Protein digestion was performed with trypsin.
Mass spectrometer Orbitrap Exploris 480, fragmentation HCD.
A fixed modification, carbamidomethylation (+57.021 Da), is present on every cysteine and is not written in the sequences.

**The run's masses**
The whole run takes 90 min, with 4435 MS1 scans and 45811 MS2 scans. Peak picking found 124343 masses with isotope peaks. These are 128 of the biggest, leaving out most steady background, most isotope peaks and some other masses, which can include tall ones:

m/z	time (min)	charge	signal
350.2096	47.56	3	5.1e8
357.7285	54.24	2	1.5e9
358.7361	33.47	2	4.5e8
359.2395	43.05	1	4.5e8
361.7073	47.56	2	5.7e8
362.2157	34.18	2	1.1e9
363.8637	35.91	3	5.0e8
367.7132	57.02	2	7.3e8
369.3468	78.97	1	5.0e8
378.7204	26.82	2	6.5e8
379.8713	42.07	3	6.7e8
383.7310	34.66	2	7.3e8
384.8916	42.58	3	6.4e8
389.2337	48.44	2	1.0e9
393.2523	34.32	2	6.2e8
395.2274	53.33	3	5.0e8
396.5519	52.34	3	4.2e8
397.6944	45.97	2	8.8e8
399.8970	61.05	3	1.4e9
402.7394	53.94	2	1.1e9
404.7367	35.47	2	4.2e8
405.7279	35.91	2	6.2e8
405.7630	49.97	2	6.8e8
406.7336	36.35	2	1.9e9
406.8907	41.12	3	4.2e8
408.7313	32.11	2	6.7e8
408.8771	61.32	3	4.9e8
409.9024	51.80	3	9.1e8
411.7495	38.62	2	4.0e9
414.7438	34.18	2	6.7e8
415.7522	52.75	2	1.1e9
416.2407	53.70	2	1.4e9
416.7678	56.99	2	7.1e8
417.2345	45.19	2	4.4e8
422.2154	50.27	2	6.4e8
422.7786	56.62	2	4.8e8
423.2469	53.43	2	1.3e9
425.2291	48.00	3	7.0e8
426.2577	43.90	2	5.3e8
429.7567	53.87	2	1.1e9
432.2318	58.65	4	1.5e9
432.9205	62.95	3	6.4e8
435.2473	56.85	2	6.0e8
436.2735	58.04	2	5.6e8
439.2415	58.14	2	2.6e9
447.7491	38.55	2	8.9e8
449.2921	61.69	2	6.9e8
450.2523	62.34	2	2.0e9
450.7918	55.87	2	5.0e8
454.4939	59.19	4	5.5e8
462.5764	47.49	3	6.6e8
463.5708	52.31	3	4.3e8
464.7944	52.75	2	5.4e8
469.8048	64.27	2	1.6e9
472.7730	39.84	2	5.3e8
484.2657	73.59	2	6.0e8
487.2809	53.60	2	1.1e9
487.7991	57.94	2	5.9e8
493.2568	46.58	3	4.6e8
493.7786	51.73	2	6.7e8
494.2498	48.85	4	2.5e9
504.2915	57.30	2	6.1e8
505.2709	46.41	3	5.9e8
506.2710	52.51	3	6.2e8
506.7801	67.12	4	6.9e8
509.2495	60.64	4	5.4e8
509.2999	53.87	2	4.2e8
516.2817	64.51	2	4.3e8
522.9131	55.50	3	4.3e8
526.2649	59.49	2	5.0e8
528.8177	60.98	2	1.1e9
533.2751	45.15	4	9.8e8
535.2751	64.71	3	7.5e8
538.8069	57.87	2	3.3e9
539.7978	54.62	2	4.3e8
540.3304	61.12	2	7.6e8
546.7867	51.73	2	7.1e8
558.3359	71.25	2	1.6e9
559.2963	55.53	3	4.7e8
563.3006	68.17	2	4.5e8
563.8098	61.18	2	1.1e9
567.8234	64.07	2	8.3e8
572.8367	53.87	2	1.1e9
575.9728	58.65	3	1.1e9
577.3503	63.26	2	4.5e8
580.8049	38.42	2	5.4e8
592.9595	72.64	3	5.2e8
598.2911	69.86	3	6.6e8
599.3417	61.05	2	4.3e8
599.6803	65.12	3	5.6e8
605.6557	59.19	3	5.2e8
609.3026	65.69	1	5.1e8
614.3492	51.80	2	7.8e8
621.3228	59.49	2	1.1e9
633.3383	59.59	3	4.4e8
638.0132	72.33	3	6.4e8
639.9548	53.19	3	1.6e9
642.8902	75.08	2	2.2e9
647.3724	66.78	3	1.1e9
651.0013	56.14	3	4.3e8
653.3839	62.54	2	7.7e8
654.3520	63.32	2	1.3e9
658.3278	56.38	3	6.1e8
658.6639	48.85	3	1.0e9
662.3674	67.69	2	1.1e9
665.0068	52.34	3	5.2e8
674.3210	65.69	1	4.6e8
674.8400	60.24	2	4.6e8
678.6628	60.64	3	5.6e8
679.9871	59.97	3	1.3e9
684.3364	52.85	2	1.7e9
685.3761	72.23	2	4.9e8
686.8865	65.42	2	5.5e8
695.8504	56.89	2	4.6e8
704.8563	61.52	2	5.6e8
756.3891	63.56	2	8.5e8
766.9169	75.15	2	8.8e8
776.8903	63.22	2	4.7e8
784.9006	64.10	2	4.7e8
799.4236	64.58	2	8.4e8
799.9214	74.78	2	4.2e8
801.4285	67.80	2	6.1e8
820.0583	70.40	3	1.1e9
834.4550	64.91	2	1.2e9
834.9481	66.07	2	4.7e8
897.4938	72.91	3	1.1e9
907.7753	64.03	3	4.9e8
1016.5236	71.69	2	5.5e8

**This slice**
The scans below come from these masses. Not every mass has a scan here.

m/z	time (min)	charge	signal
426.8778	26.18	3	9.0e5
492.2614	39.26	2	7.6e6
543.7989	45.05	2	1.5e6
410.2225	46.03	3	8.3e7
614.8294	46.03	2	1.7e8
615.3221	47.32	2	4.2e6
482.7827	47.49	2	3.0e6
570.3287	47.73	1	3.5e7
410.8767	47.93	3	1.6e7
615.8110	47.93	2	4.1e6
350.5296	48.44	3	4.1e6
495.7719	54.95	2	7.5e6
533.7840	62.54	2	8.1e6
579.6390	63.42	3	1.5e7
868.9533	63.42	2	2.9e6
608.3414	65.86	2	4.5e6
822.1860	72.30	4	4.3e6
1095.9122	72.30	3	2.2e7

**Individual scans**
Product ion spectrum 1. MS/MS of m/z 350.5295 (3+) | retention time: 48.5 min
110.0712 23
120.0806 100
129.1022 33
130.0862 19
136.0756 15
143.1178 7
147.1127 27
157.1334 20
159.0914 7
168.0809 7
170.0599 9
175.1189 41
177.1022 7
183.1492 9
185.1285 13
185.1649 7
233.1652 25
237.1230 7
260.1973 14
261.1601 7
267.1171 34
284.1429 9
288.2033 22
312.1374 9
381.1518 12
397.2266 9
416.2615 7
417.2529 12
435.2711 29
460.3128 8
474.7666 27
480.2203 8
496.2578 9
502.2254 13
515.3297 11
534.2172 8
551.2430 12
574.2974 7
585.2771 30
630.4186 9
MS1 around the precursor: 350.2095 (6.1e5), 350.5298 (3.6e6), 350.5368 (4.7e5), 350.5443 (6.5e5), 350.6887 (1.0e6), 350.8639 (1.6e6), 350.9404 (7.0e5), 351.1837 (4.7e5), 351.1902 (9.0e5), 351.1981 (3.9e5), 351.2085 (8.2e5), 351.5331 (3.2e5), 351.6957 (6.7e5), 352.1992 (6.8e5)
Candidate peptides:
#1 RSEELFIR | 80%
Assignments:
- 120.0806: imm(F)
- 175.1189: y(1)+
- 435.2711: y(3)+
- 288.2033: y(2)+
- 502.2254: b(4)+

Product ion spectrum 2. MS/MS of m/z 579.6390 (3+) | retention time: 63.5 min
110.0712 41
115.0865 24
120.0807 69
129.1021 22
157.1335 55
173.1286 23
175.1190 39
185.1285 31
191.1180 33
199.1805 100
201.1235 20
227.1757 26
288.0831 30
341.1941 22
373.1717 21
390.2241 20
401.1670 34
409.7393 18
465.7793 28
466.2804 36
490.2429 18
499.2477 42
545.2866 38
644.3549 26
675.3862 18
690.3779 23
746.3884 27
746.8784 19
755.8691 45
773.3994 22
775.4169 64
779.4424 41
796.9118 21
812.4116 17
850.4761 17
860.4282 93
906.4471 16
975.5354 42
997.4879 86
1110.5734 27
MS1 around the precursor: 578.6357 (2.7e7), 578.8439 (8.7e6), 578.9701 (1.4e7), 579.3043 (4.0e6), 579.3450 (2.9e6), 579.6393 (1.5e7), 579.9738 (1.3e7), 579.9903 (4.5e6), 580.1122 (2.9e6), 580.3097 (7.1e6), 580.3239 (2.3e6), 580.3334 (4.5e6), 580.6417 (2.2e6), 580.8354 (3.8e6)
Candidate peptides:
#1 LLGDDIIHSEVPCLR | 99%
Assignments:
- 199.1805: a(2)+
- 860.4282: y(7)+
- 997.4879: y(8)+
- 755.8691: y(13)++
- 499.2477: y(8)++
- 110.0712: imm(H)
- 175.1190: y(1)+
- 545.2866: y(4)+
- 401.1670: int. LGDD
- 288.0831: int. GDD
- 1110.5734: y(9)+
- 227.1757: b(2)+
- 644.3549: y(5)+
- 773.3994: y(6)+
- 490.2429: y(8)-H2O++
- 812.4116: y(14)++

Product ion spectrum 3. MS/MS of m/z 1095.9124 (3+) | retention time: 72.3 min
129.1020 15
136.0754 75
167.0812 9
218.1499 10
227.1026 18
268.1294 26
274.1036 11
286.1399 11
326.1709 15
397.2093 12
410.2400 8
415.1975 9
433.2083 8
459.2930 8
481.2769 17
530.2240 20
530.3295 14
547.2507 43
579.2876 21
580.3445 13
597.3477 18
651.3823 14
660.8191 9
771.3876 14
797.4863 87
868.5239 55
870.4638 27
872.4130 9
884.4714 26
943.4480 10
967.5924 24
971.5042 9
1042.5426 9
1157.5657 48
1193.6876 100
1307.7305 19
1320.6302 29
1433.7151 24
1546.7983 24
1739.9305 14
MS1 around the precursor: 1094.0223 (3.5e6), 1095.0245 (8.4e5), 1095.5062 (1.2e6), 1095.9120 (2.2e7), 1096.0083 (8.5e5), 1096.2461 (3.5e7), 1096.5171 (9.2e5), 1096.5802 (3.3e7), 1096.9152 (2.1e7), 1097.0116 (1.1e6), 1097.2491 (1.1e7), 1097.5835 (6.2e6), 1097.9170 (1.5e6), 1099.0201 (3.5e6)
Candidate peptides:
#1 GIVKDEELSADYIIPSTFNPEVAPAVAAAVAK | 99%
Assignments:
- 1193.6876: y(13)+
- 797.4863: y(9)+
- 136.0754: imm(Y)
- 868.5239: y(10)+
- 1157.5657: b(11)+
- 547.2507: int. PSTFN
- 1320.6302: b(12)+
- 870.4638: y(18)++
- 884.4714: b(8)+
- 268.1294: int. PST-H2O
- 1433.7151: b(13)+
- 1546.7983: b(14)+
- 967.5924: y(11)+
- 579.2876: b(11)++
- 1307.7305: y(14)+
- 227.1026: int. PE
- 597.3477: y(13)++
- 481.2769: int. PAVAAA
- 129.1020: y(1)-H2O+
- 326.1709: int. PEV
- 1739.9305: y(18)+
- 771.3876: b(7)+
- 530.3295: y(6)+
- 397.2093: int. PEVA
- 274.1036: int. SAD
- 286.1399: int. PST
- 218.1499: y(2)+
- 971.5042: b(9)+
- 660.8191: b(12)++
- 1042.5426: b(10)+
- 433.2083: int. PSTF
- 459.2930: y(5)+
- 410.2400: int. PAVAA

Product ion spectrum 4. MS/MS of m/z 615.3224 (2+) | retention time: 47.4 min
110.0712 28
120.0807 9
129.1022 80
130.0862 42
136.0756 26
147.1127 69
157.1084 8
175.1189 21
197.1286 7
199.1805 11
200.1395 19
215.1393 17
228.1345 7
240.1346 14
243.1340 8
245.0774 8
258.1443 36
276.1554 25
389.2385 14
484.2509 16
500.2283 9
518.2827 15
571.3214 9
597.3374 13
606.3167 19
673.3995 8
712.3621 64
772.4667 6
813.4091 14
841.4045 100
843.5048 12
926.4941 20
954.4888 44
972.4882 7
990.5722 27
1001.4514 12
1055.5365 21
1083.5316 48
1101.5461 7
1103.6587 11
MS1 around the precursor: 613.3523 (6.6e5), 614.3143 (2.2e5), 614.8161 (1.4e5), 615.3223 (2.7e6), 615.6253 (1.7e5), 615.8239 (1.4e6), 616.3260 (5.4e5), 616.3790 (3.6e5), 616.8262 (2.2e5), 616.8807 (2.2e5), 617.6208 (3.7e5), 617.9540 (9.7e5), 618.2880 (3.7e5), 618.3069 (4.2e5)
Candidate peptides:
#1 RTPQ[Deamidated]LDELEK | 98%
Assignments:
- 841.4045: b(7)+
- 129.1022: y(1)-H2O+
- 147.1127: y(1)+
- 712.3621: b(6)+
- 1083.5316: b(9)+
- 954.4888: b(8)+
- 130.0862: y(1)-NH3+
- 258.1443: y(2)-H2O+
- 276.1554: y(2)+
- 1055.5365: a(9)+
- 926.4941: a(8)+
- 606.3167: p-H2O++
- 215.1393: int. Q[Deamidated]L-CO
- 484.2509: b(4)+
- 518.2827: y(4)+
- 813.4091: a(7)+
- 389.2385: y(3)+
- 597.3374: b(5)+
- 245.0774: int. DE
- 243.1340: int. Q[Deamidated]L
- 972.4882: y(8)+

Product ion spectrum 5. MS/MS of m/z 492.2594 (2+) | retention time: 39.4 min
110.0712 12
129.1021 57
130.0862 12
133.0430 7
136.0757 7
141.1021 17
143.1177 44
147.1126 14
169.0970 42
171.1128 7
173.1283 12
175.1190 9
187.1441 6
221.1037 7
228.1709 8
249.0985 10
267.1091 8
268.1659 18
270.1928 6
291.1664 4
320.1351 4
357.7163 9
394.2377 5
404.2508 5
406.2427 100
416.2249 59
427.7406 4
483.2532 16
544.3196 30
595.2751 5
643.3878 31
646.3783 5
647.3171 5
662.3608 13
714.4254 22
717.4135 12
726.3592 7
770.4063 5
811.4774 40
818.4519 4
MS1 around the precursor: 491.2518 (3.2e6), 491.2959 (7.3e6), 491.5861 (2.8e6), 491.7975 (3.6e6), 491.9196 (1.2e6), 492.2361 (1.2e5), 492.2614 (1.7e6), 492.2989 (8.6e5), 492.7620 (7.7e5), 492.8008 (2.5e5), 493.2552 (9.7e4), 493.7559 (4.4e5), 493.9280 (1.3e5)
Candidate peptides:
#1 EHALELGSK | 99%
Assignments:
- 129.1021: y(1)-H2O+
- 483.2532: p-H2O++
- 147.1126: y(1)+
- 110.0712: imm(H)
- 717.4135: y(7)+
- 130.0862: y(1)-NH3+
- 249.0985: b(2)-H2O+
- 267.1091: b(2)+
- 646.3783: y(6)+
- 404.2508: y(4)+
- 320.1351: b(3)-H2O+
- 427.7406: y(8)++
- 291.1664: y(3)+

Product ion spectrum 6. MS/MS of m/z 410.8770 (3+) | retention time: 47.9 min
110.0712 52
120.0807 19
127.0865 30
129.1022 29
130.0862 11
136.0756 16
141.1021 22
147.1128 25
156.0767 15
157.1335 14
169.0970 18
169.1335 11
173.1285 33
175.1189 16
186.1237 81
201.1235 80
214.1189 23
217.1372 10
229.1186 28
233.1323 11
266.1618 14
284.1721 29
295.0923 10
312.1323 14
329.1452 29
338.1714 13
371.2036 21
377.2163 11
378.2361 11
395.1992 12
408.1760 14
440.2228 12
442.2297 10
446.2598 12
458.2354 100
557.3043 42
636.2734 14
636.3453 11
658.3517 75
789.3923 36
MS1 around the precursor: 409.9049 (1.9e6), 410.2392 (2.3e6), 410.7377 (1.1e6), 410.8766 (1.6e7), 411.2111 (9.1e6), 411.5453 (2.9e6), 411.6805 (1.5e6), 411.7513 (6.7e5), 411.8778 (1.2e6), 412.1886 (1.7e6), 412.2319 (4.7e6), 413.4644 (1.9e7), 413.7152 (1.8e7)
Candidate peptides:
#1 NVDLMTVSSHK | 99%
Assignments:
- 458.2354: y(4)+
- 186.1237: a(2)+
- 201.1235: int. TV
- 658.3517: y(6)+
- 110.0712: imm(H)
- 557.3043: y(5)+
- 789.3923: y(7)+
- 173.1285: int. TV-CO
- 284.1721: y(2)+
- 329.1452: b(3)+
- 129.1022: y(1)-H2O+
- 229.1186: int. DL
- 147.1128: y(1)+
- 214.1189: b(2)+
- 371.2036: y(3)+
- 266.1618: y(2)-H2O+
- 312.1323: int. SSH
- 395.1992: y(7)++
- 440.2228: y(4)-H2O+
- 130.0862: y(1)-NH3+
- 442.2297: b(4)+

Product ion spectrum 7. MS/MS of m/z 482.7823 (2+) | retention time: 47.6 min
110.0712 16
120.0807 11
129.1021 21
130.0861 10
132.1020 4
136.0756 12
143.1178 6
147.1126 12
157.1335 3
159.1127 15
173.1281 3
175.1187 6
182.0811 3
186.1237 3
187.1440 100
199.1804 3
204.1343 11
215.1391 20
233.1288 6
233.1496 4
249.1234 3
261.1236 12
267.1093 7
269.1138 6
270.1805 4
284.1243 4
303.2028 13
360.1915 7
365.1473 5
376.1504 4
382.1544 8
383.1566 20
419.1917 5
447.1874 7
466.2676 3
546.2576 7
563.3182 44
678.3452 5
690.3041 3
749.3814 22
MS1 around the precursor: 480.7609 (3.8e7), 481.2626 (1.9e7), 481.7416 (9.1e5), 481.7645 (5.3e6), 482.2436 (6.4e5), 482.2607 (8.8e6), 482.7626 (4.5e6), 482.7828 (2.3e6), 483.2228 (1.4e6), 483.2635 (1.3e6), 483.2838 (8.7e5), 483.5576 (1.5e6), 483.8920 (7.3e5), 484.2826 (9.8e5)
Candidate peptides:
#1 KEIRFSGK | 45%
#2 IRLFGSSGK | 15%
The evidence is split between these peptides.
Assignments (best match):
- 129.1021: y(1)-H2O+
- 147.1126: y(1)+
- 120.0807: imm(F)
- 204.1343: y(2)+
- 130.0861: y(1)-NH3+
- 186.1237: y(2)-H2O+

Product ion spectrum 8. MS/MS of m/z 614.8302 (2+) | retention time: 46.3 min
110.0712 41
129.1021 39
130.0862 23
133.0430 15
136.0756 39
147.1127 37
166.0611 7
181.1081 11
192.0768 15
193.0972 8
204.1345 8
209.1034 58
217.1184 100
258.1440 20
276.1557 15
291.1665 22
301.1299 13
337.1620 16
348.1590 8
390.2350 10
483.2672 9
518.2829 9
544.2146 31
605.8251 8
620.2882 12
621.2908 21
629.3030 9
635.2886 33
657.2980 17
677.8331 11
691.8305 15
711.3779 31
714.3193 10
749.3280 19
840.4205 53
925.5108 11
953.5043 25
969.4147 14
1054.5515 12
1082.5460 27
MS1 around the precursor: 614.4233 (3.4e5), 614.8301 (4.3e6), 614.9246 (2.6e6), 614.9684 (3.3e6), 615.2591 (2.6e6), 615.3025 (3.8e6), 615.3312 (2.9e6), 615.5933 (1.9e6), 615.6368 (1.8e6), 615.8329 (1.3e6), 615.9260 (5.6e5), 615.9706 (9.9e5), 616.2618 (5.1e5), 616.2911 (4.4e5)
Compared with scan 4, this peptide measures about 0.98 Da lighter. The peaks in common include scan 4's y(1)+, y(2)+ and y(4)+. Moved by the same mass: that scan's b(4)+ to 483.2672, b(6)+ to 711.3779, b(7)+ to 840.4205, b(8)+ to 953.5043, b(9)+ to 1082.5460.
Candidate peptides:
#1 RTPQLDELEK | 99%
Assignments:
- 840.4205: b(7)+
- 129.1021: y(1)-H2O+
- 147.1127: y(1)+
- 711.3779: b(6)+
- 1082.5460: b(9)+
- 953.5043: b(8)+
- 130.0862: y(1)-NH3+
- 258.1440: y(2)-H2O+
- 276.1557: y(2)+
- 1054.5515: a(9)+
- 925.5108: a(8)+
- 518.2829: y(4)+
- 483.2672: b(4)+
- 605.8251: p-H2O++
Likely co-fragmented peptide: HYGEGIGCGYEDDVSGK, 3+, precursor 614.92. Ions: y(2)+ 204.1345, y(3)+ 291.1665, b(2)+ 301.1299, y(4)+ 390.2350, b(5)+ 544.2146, y(6)+ 620.2882, b(6)+ 657.2980, b(7)+ 714.3193, y(7)+ 749.3280, y(9)+ 969.4147

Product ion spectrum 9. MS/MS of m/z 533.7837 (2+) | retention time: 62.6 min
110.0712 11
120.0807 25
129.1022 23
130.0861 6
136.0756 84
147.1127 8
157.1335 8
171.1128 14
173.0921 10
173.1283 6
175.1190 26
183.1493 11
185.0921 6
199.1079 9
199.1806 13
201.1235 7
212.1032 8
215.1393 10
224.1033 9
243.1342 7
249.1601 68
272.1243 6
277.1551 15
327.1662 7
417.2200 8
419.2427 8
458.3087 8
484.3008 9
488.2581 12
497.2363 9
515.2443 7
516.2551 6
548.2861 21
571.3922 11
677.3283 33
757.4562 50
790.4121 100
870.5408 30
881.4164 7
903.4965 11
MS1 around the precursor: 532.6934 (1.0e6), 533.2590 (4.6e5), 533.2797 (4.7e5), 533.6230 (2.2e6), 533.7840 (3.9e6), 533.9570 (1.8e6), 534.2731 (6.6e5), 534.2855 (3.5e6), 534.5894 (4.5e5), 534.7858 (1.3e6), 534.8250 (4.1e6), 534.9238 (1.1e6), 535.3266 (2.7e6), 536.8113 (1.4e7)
Candidate peptides:
#1 YILEEMIR | 99%
Assignments:
- 790.4121: y(6)+
- 136.0756: imm(Y)
- 249.1601: a(2)+
- 677.3283: y(5)+
- 175.1190: y(1)+
- 548.2861: y(4)+
- 277.1551: b(2)+
- 903.4965: y(7)+
- 215.1393: int. LE-CO
- 419.2427: y(3)+
- 243.1342: int. LE

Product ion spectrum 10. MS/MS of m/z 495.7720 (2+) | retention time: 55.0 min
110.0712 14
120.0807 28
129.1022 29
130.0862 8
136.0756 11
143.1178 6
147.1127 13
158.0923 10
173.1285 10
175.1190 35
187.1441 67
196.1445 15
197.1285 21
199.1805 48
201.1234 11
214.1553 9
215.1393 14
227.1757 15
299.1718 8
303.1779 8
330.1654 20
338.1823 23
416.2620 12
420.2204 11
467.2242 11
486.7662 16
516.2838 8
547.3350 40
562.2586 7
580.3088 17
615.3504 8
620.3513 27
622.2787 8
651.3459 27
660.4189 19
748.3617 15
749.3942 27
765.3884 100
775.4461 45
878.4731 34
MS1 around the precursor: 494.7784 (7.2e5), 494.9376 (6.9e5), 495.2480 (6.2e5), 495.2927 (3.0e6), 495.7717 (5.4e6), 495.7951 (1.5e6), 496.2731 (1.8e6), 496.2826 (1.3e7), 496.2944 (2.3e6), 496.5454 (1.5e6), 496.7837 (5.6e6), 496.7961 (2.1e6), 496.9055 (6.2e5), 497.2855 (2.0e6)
Candidate peptides:
#1 QLEGFLQR | 99%
Assignments:
- 175.1190: y(1)+
- 120.0807: imm(F)
- 749.3942: y(6)+
- 620.3513: y(5)+
- 486.7662: p-H2O++
- 416.2620: y(3)+
- 158.0923: y(1)-NH3+
- 214.1553: a(2)+
- 303.1779: y(2)+

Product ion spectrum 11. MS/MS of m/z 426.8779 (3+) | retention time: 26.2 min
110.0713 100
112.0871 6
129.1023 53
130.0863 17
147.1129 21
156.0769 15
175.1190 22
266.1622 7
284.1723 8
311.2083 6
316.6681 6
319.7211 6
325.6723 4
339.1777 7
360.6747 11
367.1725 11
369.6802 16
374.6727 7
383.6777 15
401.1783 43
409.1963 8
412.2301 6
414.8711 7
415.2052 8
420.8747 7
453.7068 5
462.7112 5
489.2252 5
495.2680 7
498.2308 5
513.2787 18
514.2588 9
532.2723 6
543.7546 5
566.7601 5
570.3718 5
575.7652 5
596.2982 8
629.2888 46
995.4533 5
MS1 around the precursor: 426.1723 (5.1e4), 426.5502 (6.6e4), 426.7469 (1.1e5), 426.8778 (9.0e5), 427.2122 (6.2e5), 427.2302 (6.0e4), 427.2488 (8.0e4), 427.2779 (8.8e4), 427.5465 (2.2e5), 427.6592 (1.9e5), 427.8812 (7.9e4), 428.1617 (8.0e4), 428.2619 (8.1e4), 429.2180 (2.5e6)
Candidate peptides:
#1 REDLN[Deamidated]HTGAHK | 99%
Assignments:
- 110.0713: imm(H)
- 129.1023: y(1)-H2O+
- 629.2888: b(5)+
- 401.1783: b(3)+
- 147.1129: y(1)+
- 513.2787: y(5)+
- 130.0863: y(1)-NH3+
- 383.6777: b(6)++
- 367.1725: int. HTGA
- 514.2588: b(4)+
- 284.1723: y(2)+
- 495.2680: y(5)-H2O+
- 374.6727: b(6)-H2O++
- 266.1622: y(2)-H2O+
- 420.8747: p-H2O+++
- 412.2301: y(4)+
- 316.6681: y(6)-H2O++
- 112.0871: imm(R-NH3)
- 995.4533: b(9)+
- 453.7068: b(8)-H2O++
- 566.7601: b(10)++
- 489.2252: b(9)-H2O++
- 462.7112: b(8)++
- 498.2308: b(9)++
- 325.6723: y(6)++

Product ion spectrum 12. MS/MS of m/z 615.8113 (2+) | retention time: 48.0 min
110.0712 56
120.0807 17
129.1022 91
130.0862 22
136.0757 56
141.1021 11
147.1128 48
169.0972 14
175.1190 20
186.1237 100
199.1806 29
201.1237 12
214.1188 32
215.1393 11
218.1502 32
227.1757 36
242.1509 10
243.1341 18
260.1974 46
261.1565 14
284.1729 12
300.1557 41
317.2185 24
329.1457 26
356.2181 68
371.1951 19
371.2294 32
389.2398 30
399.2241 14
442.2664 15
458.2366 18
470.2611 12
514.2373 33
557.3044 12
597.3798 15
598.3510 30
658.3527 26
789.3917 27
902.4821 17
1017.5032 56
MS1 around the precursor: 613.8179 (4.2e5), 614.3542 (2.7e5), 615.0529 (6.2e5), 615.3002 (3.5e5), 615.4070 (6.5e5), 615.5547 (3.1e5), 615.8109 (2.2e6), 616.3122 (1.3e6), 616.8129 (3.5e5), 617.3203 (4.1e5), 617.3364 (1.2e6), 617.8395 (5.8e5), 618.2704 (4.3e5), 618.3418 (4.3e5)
The same neutral mass as scan 6, in a different charge state and at about the same time. The peaks in common include that scan's b(2)+, b(3)+, y(1)+, y(2)+, y(4)+, y(5)+, y(6)+ and y(7)+.
Candidate peptides:
#1 NVDLMTVSSHK | 99%
Assignments:
- 186.1237: a(2)+
- 129.1022: y(1)-H2O+
- 1017.5032: y(9)+
- 110.0712: imm(H)
- 147.1128: y(1)+
- 214.1188: b(2)+
- 789.3917: y(7)+
- 329.1457: b(3)+
- 658.3527: y(6)+
- 130.0862: y(1)-NH3+
- 458.2366: y(4)+
- 902.4821: y(8)+
- 284.1729: y(2)+
- 557.3044: y(5)+

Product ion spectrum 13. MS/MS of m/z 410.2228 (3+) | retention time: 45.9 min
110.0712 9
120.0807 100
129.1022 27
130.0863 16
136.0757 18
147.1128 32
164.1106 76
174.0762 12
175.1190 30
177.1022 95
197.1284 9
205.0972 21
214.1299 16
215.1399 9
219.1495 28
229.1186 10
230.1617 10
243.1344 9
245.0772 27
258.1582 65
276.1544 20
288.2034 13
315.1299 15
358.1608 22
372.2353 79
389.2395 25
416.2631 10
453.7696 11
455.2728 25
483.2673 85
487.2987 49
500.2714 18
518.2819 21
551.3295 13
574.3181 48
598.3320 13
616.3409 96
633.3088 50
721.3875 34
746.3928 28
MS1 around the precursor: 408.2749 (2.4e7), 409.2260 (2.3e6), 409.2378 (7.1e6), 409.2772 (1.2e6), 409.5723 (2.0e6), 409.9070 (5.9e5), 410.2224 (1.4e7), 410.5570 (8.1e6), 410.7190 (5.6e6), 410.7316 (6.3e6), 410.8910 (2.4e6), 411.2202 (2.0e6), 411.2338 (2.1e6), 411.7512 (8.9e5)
Same neutral mass as scan 8, at another charge and at about the same time. The peaks in common include that scan's b(4)+, y(1)+, y(2)+ and y(4)+.
Candidate peptides:
#1 RTPQLDELEK | 99%
Assignments:
- 483.2673: b(4)+
- 258.1582: b(2)+
- 633.3088: y(5)+
- 147.1128: y(1)+
- 746.3928: y(6)+
- 129.1022: y(1)-H2O+
- 389.2395: y(3)+
- 455.2728: a(4)+
- 358.1608: int. LDE
- 518.2819: y(4)+
- 276.1544: y(2)+
- 500.2714: y(4)-H2O+
- 130.0863: y(1)-NH3+
- 230.1617: a(2)+

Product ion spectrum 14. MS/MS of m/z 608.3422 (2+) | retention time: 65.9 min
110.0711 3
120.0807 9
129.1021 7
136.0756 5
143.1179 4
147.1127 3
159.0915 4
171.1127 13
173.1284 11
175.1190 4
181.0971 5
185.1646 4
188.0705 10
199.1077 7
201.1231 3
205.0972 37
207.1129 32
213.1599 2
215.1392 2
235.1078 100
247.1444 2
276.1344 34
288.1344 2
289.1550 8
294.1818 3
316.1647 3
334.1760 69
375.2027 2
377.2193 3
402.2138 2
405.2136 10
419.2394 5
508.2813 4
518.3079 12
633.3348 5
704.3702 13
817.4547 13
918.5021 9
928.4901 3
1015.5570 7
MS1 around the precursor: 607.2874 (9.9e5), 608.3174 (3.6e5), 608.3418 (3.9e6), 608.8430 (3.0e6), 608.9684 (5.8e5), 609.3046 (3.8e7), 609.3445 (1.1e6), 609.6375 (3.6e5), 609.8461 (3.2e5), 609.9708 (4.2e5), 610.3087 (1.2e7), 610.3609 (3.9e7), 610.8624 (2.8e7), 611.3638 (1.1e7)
Candidate peptides:
#1 SLPTIADVPFR | 99%
Assignments:
- 704.3702: y(6)+
- 817.4547: y(7)+
- 518.3079: y(4)+
- 173.1284: a(2)+
- 120.0807: imm(F)
- 918.5021: y(8)+
- 1015.5570: y(9)+
- 633.3348: y(5)+
- 419.2394: y(3)+
- 508.2813: y(9)++
- 175.1190: y(1)+
- 201.1231: b(2)+
- 402.2138: y(3)-NH3+

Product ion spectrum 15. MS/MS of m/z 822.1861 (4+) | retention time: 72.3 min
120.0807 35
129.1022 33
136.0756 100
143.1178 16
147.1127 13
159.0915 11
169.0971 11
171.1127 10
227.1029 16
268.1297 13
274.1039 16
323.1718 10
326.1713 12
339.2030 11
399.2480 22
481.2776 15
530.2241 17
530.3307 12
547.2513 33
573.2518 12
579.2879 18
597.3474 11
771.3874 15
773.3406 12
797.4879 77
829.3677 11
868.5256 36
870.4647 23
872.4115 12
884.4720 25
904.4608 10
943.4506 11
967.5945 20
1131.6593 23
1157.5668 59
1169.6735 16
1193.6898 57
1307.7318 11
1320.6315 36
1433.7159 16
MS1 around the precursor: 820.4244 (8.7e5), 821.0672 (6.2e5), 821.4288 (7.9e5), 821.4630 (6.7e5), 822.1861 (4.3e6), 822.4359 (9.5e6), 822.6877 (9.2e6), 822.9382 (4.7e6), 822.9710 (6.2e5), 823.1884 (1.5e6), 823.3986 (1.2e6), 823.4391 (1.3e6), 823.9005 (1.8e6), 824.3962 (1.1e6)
Same neutral mass as scan 3, at another charge and at about the same time. Shared peaks include that scan's y(6)+, y(9)+, y(10)+, y(11)+, y(13)+, y(13)++, y(14)+ and y(18)++.
Candidate peptides:
#1 GIVKDEELSADYIIPSTFNPEVAPAVAAAVAK | 90%
Assignments:
- 136.0756: imm(Y)
- 797.4879: y(9)+
- 1157.5668: b(11)+
- 1193.6898: y(13)+
- 1320.6315: b(12)+
- 868.5256: y(10)+
- 120.0807: imm(F)
- 547.2513: int. PSTFN
- 129.1022: y(1)-H2O+
- 884.4720: b(8)+
- 870.4647: y(18)++
- 399.2480: y(9)++
- 967.5945: y(11)+
- 579.2879: b(11)++
- 274.1039: int. SAD
- 227.1029: int. PE
- 1433.7159: b(13)+
- 143.1178: a(2)+
- 771.3874: b(7)+
- 481.2776: int. PAVAAA
- 147.1127: y(1)+
- 326.1713: int. PEV
- 530.3307: y(6)+
- 339.2030: int. VAPA
- 169.0971: int. AP
- 597.3474: y(13)++
- 1307.7318: y(14)+
- 171.1127: b(2)+

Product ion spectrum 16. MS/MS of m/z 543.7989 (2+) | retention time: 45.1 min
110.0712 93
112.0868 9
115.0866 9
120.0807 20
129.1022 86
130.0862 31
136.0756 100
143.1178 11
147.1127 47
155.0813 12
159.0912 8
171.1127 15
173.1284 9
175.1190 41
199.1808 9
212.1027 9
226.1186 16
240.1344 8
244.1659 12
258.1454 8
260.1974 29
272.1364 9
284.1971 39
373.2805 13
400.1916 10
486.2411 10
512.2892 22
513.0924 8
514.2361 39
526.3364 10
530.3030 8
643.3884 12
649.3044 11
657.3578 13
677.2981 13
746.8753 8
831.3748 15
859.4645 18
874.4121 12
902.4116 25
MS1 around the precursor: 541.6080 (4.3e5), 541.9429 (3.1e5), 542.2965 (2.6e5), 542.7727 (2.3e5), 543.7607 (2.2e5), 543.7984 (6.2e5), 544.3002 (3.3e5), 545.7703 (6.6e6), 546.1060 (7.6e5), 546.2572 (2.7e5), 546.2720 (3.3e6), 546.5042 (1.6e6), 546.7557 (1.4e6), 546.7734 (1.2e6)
Candidate peptides:
#1 LNSNAEIAVR | 60%
Assignments:
- 175.1190: y(1)+
- 859.4645: y(8)+
- 112.0868: imm(R-NH3)

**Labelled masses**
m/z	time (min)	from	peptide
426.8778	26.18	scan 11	REDLN[Deamidated]HTGAHK
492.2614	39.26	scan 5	EHALELGSK
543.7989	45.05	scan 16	LNSNAEIAVR (uncertain)
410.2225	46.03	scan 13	RTPQLDELEK
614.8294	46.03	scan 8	RTPQLDELEK
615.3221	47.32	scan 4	RTPQ[Deamidated]LDELEK
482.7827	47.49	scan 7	KEIRFSGK (only a guess)
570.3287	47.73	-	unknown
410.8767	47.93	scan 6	NVDLMTVSSHK
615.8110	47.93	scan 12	NVDLMTVSSHK
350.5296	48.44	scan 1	RSEELFIR (uncertain)
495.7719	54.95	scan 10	QLEGFLQR
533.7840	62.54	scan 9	YILEEMIR
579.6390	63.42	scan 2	LLGDDIIHSEVPCLR
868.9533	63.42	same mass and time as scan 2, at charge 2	LLGDDIIHSEVPCLR
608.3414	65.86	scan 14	SLPTIADVPFR
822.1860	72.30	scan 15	GIVKDEELSADYIIPSTFNPEVAPAVAAAVAK
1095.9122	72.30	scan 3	GIVKDEELSADYIIPSTFNPEVAPAVAAAVAK